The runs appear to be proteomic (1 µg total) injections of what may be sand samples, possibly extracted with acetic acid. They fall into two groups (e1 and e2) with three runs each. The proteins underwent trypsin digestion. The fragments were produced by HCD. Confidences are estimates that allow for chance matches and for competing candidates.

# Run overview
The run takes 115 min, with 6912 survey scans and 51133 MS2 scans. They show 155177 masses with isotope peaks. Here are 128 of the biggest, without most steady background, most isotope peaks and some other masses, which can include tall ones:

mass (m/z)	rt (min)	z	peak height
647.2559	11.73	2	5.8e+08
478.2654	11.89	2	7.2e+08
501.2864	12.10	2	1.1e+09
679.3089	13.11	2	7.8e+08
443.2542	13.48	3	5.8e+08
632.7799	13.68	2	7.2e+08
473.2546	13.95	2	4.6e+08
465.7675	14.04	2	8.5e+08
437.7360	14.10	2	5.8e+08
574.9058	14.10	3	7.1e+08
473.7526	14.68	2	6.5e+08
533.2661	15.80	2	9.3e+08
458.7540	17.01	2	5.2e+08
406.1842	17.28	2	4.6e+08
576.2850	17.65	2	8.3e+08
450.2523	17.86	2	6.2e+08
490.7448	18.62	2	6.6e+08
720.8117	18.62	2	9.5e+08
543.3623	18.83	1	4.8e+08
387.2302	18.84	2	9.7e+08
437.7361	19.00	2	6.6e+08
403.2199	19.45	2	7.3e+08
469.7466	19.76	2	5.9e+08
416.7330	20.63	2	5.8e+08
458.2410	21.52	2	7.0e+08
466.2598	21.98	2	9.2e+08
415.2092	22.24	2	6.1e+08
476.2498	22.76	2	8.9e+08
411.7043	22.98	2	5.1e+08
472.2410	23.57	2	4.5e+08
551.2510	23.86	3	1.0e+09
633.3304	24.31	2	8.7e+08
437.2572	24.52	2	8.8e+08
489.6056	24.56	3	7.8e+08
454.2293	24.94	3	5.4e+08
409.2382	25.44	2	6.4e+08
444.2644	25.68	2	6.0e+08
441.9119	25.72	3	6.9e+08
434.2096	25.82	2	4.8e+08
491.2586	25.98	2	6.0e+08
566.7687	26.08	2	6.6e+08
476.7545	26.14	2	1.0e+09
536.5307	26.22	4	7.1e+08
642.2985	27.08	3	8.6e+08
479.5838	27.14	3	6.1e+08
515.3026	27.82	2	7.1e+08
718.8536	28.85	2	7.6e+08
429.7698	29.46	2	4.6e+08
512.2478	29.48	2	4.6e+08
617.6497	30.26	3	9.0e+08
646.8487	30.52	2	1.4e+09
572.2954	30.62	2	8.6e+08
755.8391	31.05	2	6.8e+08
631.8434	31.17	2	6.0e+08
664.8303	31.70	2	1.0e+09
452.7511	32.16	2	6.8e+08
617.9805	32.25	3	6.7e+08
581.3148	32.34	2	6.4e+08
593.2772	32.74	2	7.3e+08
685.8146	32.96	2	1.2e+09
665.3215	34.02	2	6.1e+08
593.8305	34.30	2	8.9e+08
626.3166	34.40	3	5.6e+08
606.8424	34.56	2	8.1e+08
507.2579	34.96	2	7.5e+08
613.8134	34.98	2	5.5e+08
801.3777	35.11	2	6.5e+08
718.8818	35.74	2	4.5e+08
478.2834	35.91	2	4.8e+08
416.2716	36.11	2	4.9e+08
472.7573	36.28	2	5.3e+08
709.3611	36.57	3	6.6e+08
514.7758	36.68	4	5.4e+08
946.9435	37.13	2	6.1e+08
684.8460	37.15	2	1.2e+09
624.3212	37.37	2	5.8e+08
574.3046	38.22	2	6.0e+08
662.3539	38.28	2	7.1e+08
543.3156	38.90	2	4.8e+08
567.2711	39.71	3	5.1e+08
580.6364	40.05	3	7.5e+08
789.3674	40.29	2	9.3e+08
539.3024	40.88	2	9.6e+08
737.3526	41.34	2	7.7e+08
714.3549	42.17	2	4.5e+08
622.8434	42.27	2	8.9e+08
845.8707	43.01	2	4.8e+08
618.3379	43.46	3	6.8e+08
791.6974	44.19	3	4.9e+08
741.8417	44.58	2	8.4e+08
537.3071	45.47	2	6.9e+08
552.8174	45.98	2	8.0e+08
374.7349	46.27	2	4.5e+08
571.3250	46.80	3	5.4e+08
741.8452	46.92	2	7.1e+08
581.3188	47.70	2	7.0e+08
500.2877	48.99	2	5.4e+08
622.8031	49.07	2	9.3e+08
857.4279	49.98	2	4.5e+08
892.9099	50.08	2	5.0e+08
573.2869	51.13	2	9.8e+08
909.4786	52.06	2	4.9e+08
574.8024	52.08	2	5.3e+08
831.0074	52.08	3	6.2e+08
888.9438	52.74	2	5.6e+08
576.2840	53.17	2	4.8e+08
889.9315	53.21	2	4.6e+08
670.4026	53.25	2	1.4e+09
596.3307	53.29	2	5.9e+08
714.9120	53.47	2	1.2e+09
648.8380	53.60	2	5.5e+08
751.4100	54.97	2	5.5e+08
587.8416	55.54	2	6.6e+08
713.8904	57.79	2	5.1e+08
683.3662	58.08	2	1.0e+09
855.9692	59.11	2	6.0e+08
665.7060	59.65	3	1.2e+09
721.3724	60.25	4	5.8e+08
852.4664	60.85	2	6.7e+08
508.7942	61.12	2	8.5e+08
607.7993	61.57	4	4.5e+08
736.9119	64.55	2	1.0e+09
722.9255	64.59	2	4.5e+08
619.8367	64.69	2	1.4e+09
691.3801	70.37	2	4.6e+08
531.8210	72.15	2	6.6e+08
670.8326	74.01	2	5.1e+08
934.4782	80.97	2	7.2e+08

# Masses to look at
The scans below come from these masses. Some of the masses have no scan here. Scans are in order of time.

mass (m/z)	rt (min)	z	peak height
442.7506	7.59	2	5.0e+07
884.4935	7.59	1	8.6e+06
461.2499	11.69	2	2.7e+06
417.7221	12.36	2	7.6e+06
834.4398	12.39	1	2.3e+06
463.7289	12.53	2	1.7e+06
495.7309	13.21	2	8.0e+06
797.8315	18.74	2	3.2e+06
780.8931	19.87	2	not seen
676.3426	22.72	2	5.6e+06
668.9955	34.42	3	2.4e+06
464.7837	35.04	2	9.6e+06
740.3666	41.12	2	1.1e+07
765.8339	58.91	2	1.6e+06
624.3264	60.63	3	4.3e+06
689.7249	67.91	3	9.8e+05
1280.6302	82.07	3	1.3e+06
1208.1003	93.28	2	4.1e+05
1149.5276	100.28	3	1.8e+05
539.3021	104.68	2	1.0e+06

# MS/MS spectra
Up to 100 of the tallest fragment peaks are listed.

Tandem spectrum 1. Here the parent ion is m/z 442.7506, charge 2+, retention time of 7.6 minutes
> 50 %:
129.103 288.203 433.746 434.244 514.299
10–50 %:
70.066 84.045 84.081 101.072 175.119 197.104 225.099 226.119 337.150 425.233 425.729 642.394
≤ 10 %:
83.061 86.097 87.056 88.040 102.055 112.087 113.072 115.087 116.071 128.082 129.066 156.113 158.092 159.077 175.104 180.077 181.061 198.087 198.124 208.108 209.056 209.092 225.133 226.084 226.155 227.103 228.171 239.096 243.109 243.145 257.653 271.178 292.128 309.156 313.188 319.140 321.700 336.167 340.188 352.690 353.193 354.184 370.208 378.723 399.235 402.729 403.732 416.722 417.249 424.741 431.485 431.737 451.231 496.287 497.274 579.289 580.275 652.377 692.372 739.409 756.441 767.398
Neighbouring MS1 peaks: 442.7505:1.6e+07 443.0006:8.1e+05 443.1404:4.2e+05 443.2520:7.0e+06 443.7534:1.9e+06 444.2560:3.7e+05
Peak labels:
175.119  y1+
288.203  y2+
417.249  y3+
514.299  y4+
257.653  y4++
642.394  y5+
321.700  y5++
756.441  y6+
378.723  y6++
243.109  b2+
158.092  y1-NH3+
271.178  y2-NH3+
399.235  y3-H2O+
496.287  y4-H2O+
497.274  y4-NH3+
313.188  y5-NH3++
739.409  y6-NH3+
370.208  y6-NH3++
225.099  b2-H2O+
226.084  b2-NH3+
353.193  b3-H2O+
451.231  b4-NH3+
226.119  b4-NH3++
579.289  b5-H2O+
580.275  b5-NH3+
692.372  b6-H2O+
101.072  a1+
433.746  precursor-H2O++
209.092  int PE-H2O
226.155  int KP
227.103  int PE
243.145  int NK
340.188  int PEL
70.066  imm P
84.045  imm E-H2O
84.081  imm K-NH3
86.097  imm L/I
87.056  imm N
102.055  imm E
112.087  imm R-NH3
434.244  precursor-H2O++ M+1
Assignment: QNKPELR
Confidence: 99%
Not ruled out: none

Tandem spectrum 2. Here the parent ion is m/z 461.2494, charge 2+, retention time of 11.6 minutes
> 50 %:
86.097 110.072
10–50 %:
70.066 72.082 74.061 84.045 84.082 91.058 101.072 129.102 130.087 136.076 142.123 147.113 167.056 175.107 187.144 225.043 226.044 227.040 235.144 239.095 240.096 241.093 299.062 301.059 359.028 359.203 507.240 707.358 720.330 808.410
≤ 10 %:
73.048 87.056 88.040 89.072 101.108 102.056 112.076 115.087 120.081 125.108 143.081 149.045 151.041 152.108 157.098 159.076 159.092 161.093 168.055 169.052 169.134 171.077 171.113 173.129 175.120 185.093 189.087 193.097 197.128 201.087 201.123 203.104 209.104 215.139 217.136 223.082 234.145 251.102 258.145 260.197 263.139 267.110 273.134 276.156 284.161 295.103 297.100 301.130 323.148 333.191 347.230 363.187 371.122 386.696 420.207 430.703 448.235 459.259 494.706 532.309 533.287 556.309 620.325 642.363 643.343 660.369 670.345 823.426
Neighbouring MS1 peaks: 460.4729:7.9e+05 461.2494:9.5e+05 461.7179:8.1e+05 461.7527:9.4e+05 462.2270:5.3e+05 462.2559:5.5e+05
Peak labels:
147.113  y1+
276.156  y2+
363.187  y3+
420.207  y4+
507.240  y5+
620.325  y6+
707.358  y7+
808.410  y8+
215.139  b2+
129.102  y1-H2O+
130.087  y1-NH3+
258.145  y2-H2O+
197.128  b2-H2O+
284.161  b3-H2O+
187.144  a2+
74.061  imm T
84.045  imm E-H2O
84.082  imm K-NH3
86.097  imm L/I
101.108  imm K
102.056  imm E
Assignment: LTSLSGSEK
Confidence: 99%
Not ruled out: none

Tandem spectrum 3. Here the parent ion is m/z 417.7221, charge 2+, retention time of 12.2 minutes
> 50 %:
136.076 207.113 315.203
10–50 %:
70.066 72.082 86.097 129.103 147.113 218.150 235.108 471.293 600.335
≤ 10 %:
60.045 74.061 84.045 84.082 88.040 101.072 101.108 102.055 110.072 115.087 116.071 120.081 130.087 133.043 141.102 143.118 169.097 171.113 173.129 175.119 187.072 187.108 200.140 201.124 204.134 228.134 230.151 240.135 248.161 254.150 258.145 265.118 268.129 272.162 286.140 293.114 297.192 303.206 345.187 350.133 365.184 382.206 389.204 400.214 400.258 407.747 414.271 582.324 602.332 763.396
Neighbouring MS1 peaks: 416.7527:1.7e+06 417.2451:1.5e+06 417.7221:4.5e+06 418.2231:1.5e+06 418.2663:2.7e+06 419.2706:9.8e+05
Peak labels:
147.113  y1+
218.150  y2+
315.203  y3+
414.271  y4+
471.293  y5+
600.335  y6+
763.396  y7+
382.206  y7++
235.108  b2+
129.103  y1-H2O+
130.087  y1-NH3+
200.140  y2-H2O+
201.124  y2-NH3+
297.192  y3-H2O+
582.324  y6-H2O+
207.113  a2+
141.102  int PA-CO
169.097  int PA
187.072  int EG
254.150  int GVP
265.118  int YE-CO
268.129  int EGV-H2O
286.140  int EGV
293.114  int YE
350.133  int YEG
70.066  imm P
72.082  imm V
84.045  imm E-H2O
84.082  imm K-NH3
101.108  imm K
102.055  imm E
136.076  imm Y
Assignment: AYEGVPAK
Confidence: 99%
Not ruled out: none

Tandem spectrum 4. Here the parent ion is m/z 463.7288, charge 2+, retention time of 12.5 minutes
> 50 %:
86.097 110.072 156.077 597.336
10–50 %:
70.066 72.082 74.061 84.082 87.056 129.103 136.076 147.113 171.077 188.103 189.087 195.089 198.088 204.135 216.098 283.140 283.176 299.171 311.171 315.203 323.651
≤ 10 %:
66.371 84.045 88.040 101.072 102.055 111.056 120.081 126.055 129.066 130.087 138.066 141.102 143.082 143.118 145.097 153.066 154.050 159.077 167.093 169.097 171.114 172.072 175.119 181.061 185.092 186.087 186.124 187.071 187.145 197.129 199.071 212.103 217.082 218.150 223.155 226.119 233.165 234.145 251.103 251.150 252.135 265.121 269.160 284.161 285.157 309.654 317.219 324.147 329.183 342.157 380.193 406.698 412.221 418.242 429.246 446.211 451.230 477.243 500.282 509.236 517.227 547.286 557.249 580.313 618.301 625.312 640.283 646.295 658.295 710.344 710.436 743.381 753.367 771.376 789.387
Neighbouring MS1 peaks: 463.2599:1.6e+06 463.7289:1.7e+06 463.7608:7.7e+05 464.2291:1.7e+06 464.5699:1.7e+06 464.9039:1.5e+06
Peak labels:
156.077  y1+
269.160  y2+
789.387  y7+
195.089  b2+
342.157  b3+
557.249  b5+
658.295  b6+
771.376  b7+
138.066  y1-H2O+
251.150  y2-H2O+
324.147  b3-H2O+
640.283  b6-H2O+
753.367  b7-H2O+
167.093  a2+
743.381  a7+
74.061  imm T
84.045  imm Q-NH3
86.097  imm L/I
101.072  imm Q
110.072  imm H
120.081  imm F
Assignment: HGFSQTLH
Confidence: 70%
Not ruled out: none

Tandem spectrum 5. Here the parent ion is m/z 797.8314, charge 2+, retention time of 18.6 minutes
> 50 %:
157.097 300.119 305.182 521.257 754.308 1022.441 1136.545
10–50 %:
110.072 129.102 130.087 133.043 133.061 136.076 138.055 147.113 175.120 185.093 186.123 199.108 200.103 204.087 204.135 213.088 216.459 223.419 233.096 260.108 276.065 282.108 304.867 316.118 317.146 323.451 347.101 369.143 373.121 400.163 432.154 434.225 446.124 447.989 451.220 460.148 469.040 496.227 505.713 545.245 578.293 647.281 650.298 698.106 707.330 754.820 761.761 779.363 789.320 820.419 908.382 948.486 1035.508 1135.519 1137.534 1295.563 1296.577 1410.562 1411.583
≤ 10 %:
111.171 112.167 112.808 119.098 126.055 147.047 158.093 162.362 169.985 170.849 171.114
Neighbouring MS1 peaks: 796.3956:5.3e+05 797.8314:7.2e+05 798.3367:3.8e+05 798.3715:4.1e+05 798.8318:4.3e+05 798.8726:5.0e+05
Peak labels:
147.113  y1+
204.135  y2+
305.182  y3+
434.225  y4+
521.257  y5+
650.298  y6+
908.382  y8+
1022.441  y9+
1135.519  y10+
1295.563  y11+
1410.562  y12+
754.308  y13++
185.093  b2+
300.119  b3+
460.148  b4+
129.102  y1-H2O+
130.087  y1-NH3+
186.123  y2-H2O+
282.108  b3-H2O+
157.097  a2+
432.154  a4+
789.320  precursor-NH3++
213.088  int PD
276.065  int DC(cam)
373.121  int PDC(cam)
133.043  imm C(cam)
1296.577  y11+ M+1
Assignment: SPDC(cam)LNEEESETGK
Confidence: 99%
Not ruled out: none

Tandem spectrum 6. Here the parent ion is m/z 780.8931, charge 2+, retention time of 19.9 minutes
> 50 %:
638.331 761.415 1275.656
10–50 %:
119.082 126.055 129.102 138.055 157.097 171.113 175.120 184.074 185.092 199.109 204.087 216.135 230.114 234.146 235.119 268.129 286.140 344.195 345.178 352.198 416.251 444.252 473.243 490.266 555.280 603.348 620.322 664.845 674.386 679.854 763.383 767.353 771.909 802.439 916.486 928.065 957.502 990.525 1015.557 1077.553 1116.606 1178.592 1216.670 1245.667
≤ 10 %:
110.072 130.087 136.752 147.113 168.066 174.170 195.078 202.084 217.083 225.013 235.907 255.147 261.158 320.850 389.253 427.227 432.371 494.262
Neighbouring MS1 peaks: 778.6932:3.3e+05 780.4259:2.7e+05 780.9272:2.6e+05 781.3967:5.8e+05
Peak labels:
175.120  y1+
389.253  y3+
674.386  y6+
761.415  y7+
990.525  y9+
1077.553  y10+
1178.592  y11+
1275.656  y12+
638.331  y12++
185.092  b2+
286.140  b3+
679.854  y13-H2O++
268.129  b3-H2O+
157.097  a2+
Assignment: SPTPTSTQSPTSTLR
Confidence: 90%
Not ruled out: none

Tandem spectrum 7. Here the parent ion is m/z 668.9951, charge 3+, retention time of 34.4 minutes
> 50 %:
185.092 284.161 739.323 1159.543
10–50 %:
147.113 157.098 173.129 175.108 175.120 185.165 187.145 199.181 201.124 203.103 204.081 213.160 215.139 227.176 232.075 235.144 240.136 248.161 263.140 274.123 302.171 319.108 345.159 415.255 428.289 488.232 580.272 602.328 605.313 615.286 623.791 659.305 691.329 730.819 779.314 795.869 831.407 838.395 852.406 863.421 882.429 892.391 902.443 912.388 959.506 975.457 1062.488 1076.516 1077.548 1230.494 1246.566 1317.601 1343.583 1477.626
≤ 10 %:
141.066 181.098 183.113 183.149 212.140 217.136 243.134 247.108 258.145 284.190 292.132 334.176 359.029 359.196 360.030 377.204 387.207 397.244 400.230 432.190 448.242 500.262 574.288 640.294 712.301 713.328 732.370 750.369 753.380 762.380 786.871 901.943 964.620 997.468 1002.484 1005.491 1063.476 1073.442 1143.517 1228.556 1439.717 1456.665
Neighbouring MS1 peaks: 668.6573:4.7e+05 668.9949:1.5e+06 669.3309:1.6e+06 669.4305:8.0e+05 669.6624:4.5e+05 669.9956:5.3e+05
Peak labels:
147.113  y1+
248.161  y2+
377.204  y3+
448.242  y4+
691.329  y6+
838.395  y7+
975.457  y8+
488.232  y8++
1062.488  y9+
1159.543  y10+
580.272  y10++
1246.566  y11+
623.791  y11++
1317.601  y12+
659.305  y12++
1477.626  y13+
739.323  y13++
795.869  y14++
852.406  y15++
901.943  y16++
203.103  b2+
302.171  b3+
415.255  b4+
359.196  y3-H2O+
1228.556  y11-H2O+
730.819  y13-NH3++
185.092  b2-H2O+
284.161  b3-H2O+
397.244  b4-H2O+
175.108  a2+
173.129  int TV-CO
183.113  int TV-H2O
185.165  int VI-CO
199.181  int II-CO
201.124  int TV
204.081  int C(cam)A-CO
213.160  int VI
227.176  int II
232.075  int C(cam)A
274.123  int IC(cam)
319.108  int C(cam)AS
345.159  int IC(cam)A
387.207  int IIC(cam)
432.190  int IC(cam)AS
712.301  int PSHFNE
902.443  y16++ M+1
Assignment: TTVIIC(cam)ASPSHFNEAETK
Confidence: 99%
Not ruled out: none

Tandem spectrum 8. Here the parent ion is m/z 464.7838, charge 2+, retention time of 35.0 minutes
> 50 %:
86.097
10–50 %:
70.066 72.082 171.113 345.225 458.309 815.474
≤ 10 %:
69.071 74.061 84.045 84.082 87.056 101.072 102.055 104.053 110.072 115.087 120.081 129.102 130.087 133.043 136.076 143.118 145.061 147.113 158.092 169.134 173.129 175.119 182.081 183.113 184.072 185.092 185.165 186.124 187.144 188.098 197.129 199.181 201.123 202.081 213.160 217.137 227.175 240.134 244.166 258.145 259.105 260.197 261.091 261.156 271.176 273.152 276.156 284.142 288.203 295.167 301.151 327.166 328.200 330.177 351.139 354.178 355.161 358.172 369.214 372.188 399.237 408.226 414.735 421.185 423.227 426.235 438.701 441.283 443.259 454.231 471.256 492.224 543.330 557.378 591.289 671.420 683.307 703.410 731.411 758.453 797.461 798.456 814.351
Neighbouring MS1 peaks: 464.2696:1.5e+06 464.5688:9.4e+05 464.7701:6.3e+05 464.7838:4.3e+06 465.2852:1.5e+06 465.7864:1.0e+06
Peak labels:
175.119  y1+
288.203  y2+
345.225  y3+
458.309  y4+
557.378  y5+
671.420  y6+
758.453  y7+
815.474  y8+
171.113  b2+
258.145  b3+
372.188  b4+
471.256  b5+
158.092  y1-NH3+
271.176  y2-NH3+
328.200  y3-NH3+
441.283  y4-NH3+
797.461  y8-H2O+
399.237  y8-H2O++
240.134  b3-H2O+
354.178  b4-H2O+
355.161  b4-NH3+
454.231  b5-NH3+
143.118  a2+
443.259  a5+
145.061  int GS
184.072  int SN-H2O
185.165  int VL-CO
202.081  int SN
213.160  int VL
259.105  int GSN
301.151  int SNV
358.172  int GSNV
72.082  imm V
86.097  imm L/I
87.056  imm N
Assignment: LGSNVLGIR
Confidence: 99%
Not ruled out: none

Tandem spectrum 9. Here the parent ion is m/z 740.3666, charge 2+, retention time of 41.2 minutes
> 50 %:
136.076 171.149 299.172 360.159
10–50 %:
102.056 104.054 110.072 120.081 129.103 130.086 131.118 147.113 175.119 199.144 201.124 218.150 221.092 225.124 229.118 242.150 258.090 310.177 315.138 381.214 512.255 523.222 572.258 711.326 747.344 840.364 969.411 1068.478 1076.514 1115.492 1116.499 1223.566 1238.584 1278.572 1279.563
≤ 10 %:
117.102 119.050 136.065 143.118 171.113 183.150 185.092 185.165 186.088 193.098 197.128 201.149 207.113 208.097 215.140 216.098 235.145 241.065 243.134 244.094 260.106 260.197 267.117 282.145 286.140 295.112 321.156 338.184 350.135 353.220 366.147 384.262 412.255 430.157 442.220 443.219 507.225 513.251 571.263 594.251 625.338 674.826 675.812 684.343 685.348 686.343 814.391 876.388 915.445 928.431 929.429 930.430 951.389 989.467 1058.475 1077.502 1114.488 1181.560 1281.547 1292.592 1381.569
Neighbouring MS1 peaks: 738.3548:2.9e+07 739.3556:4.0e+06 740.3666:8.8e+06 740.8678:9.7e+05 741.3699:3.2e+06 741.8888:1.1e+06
Peak labels:
175.119  y1+
338.184  y2+
711.326  y6+
840.364  y7+
969.411  y8+
1068.478  y9+
1181.560  y10+
1238.584  y11+
242.150  b2+
299.172  b3+
412.255  b4+
321.156  y2-NH3+
674.826  y12-H2O++
225.124  b2-NH3+
282.145  b3-NH3+
384.262  a4+
102.056  imm E
136.076  imm Y
Assignment: IQGLVEEGCNVYR
Confidence: 99%
Not ruled out: none

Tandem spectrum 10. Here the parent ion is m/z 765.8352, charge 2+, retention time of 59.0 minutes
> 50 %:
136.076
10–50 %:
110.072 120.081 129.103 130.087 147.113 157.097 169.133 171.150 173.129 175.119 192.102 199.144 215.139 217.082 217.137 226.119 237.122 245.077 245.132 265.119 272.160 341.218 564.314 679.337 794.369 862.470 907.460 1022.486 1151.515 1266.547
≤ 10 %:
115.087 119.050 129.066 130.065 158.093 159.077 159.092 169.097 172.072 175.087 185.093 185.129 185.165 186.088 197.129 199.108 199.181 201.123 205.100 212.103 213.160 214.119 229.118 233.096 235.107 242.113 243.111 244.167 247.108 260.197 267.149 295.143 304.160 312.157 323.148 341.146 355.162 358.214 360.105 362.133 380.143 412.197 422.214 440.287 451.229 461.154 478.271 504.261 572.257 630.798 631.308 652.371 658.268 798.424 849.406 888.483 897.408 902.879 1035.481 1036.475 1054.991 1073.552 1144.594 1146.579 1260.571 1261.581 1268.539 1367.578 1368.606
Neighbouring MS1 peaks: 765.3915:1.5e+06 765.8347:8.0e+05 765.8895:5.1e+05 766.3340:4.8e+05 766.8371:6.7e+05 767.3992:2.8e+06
Peak labels:
175.119  y1+
304.160  y2+
451.229  y3+
564.314  y4+
679.337  y5+
794.369  y6+
907.460  y7+
1022.486  y8+
1151.515  y9+
1266.547  y10+
1367.578  y11+
265.119  b2+
380.143  b3+
158.093  y1-NH3+
247.108  b2-H2O+
362.133  b3-H2O+
237.122  a2+
360.105  int DED
461.154  int TDED
120.081  imm F
136.076  imm Y
Assignment: YTDEDIDDLFER
Confidence: 99%
Not ruled out: none

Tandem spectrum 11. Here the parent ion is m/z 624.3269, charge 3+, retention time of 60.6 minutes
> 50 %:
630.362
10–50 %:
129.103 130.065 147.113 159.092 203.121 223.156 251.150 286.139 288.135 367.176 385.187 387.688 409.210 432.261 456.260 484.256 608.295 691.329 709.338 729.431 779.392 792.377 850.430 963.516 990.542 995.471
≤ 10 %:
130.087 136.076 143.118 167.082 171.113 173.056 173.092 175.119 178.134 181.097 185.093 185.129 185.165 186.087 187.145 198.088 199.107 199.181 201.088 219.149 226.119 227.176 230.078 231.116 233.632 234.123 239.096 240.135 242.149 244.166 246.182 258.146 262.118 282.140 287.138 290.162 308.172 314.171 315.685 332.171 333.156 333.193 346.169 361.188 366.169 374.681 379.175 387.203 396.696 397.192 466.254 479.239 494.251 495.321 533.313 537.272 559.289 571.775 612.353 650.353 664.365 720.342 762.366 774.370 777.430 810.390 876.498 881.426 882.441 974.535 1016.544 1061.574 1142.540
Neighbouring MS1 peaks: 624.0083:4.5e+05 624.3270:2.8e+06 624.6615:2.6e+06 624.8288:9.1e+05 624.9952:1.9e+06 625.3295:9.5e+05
Peak labels:
147.113  y1+
246.182  y2+
432.261  y3+
533.313  y4+
630.362  y5+
315.685  y5++
729.431  y6+
876.498  y7+
990.542  y8+
1061.574  y9+
251.150  b2+
308.172  b3+
494.251  b4+
608.295  b5+
709.338  b6+
810.390  b7+
881.426  b8+
995.471  b9+
1142.540  b10+
571.775  b10++
129.103  y1-H2O+
130.087  y1-NH3+
612.353  y5-H2O+
290.162  b3-H2O+
691.329  b6-H2O+
346.169  b6-H2O++
792.377  b7-H2O+
396.696  b7-H2O++
223.156  a2+
466.254  a4+
143.118  int LG-CO
171.113  int LG
173.092  int TA
181.097  int PT-H2O
186.087  int AN
199.107  int PT
234.123  int NF-CO
262.118  int NF
288.135  int TW
333.156  int ANF
361.188  int NFV
367.176  int PTW-H2O
385.187  int PTW
387.203  int TWV
484.256  int VPTW
159.092  imm W
Assignment: HLGWNTTANFVPTWVK
Confidence: 99%
Not ruled out: none

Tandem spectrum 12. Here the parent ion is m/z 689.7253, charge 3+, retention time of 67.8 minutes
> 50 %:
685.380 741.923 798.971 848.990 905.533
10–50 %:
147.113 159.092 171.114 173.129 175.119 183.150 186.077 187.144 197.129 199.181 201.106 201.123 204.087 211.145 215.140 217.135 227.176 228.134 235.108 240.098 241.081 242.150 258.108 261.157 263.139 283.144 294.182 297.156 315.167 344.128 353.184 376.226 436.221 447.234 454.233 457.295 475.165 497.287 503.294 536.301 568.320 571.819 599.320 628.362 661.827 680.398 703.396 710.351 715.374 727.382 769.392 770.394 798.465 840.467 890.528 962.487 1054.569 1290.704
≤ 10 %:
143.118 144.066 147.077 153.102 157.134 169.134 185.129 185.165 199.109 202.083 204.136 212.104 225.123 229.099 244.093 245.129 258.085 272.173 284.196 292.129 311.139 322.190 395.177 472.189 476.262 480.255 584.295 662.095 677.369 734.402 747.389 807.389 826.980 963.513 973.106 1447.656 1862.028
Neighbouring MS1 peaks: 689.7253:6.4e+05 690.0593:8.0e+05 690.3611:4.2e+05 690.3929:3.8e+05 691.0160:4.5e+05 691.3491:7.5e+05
Peak labels:
175.119  y1+
503.294  y5+
715.374  y7+
536.301  y10++
571.819  y11++
628.362  y12++
685.380  y13++
741.923  y14++
798.465  y15++
848.990  y16++
905.533  y17++
258.108  b2+
1054.569  y10-NH3+
240.098  b2-H2O+
241.081  b2-NH3+
353.184  b3-H2O+
454.233  b4-H2O+
680.398  b6-H2O+
242.150  int AAV
798.971  y15++ M+1
Assignment: EQLTLLNLASLRPDAAVSR
Confidence: 99%
Not ruled out: none

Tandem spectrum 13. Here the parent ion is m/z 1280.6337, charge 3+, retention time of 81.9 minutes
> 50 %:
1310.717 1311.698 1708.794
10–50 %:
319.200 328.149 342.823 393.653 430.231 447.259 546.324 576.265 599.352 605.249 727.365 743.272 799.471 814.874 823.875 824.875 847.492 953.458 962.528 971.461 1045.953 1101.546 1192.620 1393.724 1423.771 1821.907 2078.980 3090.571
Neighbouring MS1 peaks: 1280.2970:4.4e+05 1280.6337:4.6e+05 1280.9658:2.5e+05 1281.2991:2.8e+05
Peak labels:
319.200  y3+
447.259  y4+
546.324  y5+
847.492  y8+
962.528  y9+
1192.620  y11+
1393.724  y13+
1708.794  y16+
1821.907  y17+
971.461  b8+
823.875  b14++
430.231  y4-NH3+
576.265  b5-H2O+
953.458  b8-H2O+
814.874  b14-H2O++
328.149  int TPE
Assignment: EPHMVYLTPETNYAIGSIIGEENSMVDTSLVQTAK picked at isotope +2
Confidence: 90%
Not ruled out: none

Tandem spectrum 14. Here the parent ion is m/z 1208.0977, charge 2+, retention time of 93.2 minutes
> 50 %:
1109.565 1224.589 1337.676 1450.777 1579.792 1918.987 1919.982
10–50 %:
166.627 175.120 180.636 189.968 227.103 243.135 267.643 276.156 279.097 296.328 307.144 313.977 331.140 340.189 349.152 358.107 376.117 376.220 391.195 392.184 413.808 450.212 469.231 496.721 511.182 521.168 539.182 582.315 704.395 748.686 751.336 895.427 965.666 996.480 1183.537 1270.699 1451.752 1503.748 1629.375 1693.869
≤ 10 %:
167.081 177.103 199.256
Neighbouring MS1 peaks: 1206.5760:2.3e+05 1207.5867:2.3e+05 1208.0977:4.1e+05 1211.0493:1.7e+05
Peak labels:
175.120  y1+
391.195  y3+
895.427  y7+
996.480  y8+
1109.565  y9+
1224.589  y10+
1337.676  y11+
1579.792  y13+
1918.987  y16+
349.152  b4+
331.140  b4-H2O+
177.103  a2+
340.189  int PEL
469.231  int PELE
582.315  int PELEI
1919.982  y16+ M+1
Assignment: GFGSFPELEILDLTYNNLSER picked at isotope +1
Confidence: 99%
Not ruled out: none

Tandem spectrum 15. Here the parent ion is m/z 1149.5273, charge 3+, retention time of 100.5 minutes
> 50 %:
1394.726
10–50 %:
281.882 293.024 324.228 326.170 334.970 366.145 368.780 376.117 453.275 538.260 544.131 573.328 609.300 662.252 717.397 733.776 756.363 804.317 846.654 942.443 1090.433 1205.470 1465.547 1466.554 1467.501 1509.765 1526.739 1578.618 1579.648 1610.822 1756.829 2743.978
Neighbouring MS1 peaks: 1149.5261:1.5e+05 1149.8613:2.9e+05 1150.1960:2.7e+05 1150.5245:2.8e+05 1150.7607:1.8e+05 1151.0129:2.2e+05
Peak labels:
538.260  y4+
609.300  y5+
756.363  y6+
942.443  y7+
1394.726  y11+
804.317  b7+
1090.433  b10+
1205.470  b11+
1465.547  b13+
1578.618  b14+
324.228  int PLL
376.117  int DME
1466.554  b13+ M+1
Assignment: SHFTDSETGQDMEIIETMPLLEWFANNYK
Confidence: 90%
Not ruled out: none

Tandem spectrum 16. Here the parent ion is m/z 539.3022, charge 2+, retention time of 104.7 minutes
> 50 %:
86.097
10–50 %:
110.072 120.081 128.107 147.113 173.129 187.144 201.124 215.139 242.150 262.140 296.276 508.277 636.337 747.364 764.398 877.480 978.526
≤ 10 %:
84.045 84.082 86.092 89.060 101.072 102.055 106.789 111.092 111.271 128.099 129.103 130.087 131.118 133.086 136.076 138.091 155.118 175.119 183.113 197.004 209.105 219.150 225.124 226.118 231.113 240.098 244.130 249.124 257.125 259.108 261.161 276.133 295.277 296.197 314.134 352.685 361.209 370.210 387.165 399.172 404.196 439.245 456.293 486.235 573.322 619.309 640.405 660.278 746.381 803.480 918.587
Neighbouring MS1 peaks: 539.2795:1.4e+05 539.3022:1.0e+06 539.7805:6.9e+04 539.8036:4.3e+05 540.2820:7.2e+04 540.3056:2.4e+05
Peak labels:
147.113  y1+
262.140  y2+
361.209  y3+
508.277  y4+
636.337  y5+
764.398  y6+
877.480  y7+
439.245  y7++
978.526  y8+
201.124  b2+
129.103  y1-H2O+
130.087  y1-NH3+
244.130  y2-H2O+
619.309  y5-NH3+
746.381  y6-H2O+
747.364  y6-NH3+
183.113  b2-H2O+
296.197  b3-H2O+
173.129  a2+
187.144  int TI-CO
215.139  int TI
242.150  int IQ
257.125  int QQ
276.133  int QF
370.210  int IQQ
404.196  int QQF
84.045  imm Q-NH3
84.082  imm K-NH3
86.097  imm L/I
101.072  imm Q
120.081  imm F
Assignment: VTIQQFVDK
Confidence: 99%
Not ruled out: none

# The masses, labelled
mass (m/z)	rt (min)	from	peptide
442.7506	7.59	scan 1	QNKPELR
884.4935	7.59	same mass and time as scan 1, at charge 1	QNKPELR
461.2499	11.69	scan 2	LTSLSGSEK
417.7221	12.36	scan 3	AYEGVPAK
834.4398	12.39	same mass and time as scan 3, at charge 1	AYEGVPAK
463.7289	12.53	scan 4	HGFSQTLH (uncertain)
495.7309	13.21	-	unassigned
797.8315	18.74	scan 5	SPDC(cam)LNEEESETGK
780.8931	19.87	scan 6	SPTPTSTQSPTSTLR
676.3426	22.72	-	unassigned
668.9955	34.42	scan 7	TTVIIC(cam)ASPSHFNEAETK
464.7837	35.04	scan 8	LGSNVLGIR
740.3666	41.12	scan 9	IQGLVEEGCNVYR
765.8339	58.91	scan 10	YTDEDIDDLFER
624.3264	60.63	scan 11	HLGWNTTANFVPTWVK
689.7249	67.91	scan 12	EQLTLLNLASLRPDAAVSR
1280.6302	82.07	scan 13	EPHMVYLTPETNYAIGSIIGEENSMVDTSLVQTAK picked at isotope +2
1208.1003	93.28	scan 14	GFGSFPELEILDLTYNNLSER picked at isotope +1
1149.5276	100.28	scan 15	SHFTDSETGQDMEIIETMPLLEWFANNYK
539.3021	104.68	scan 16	VTIQQFVDK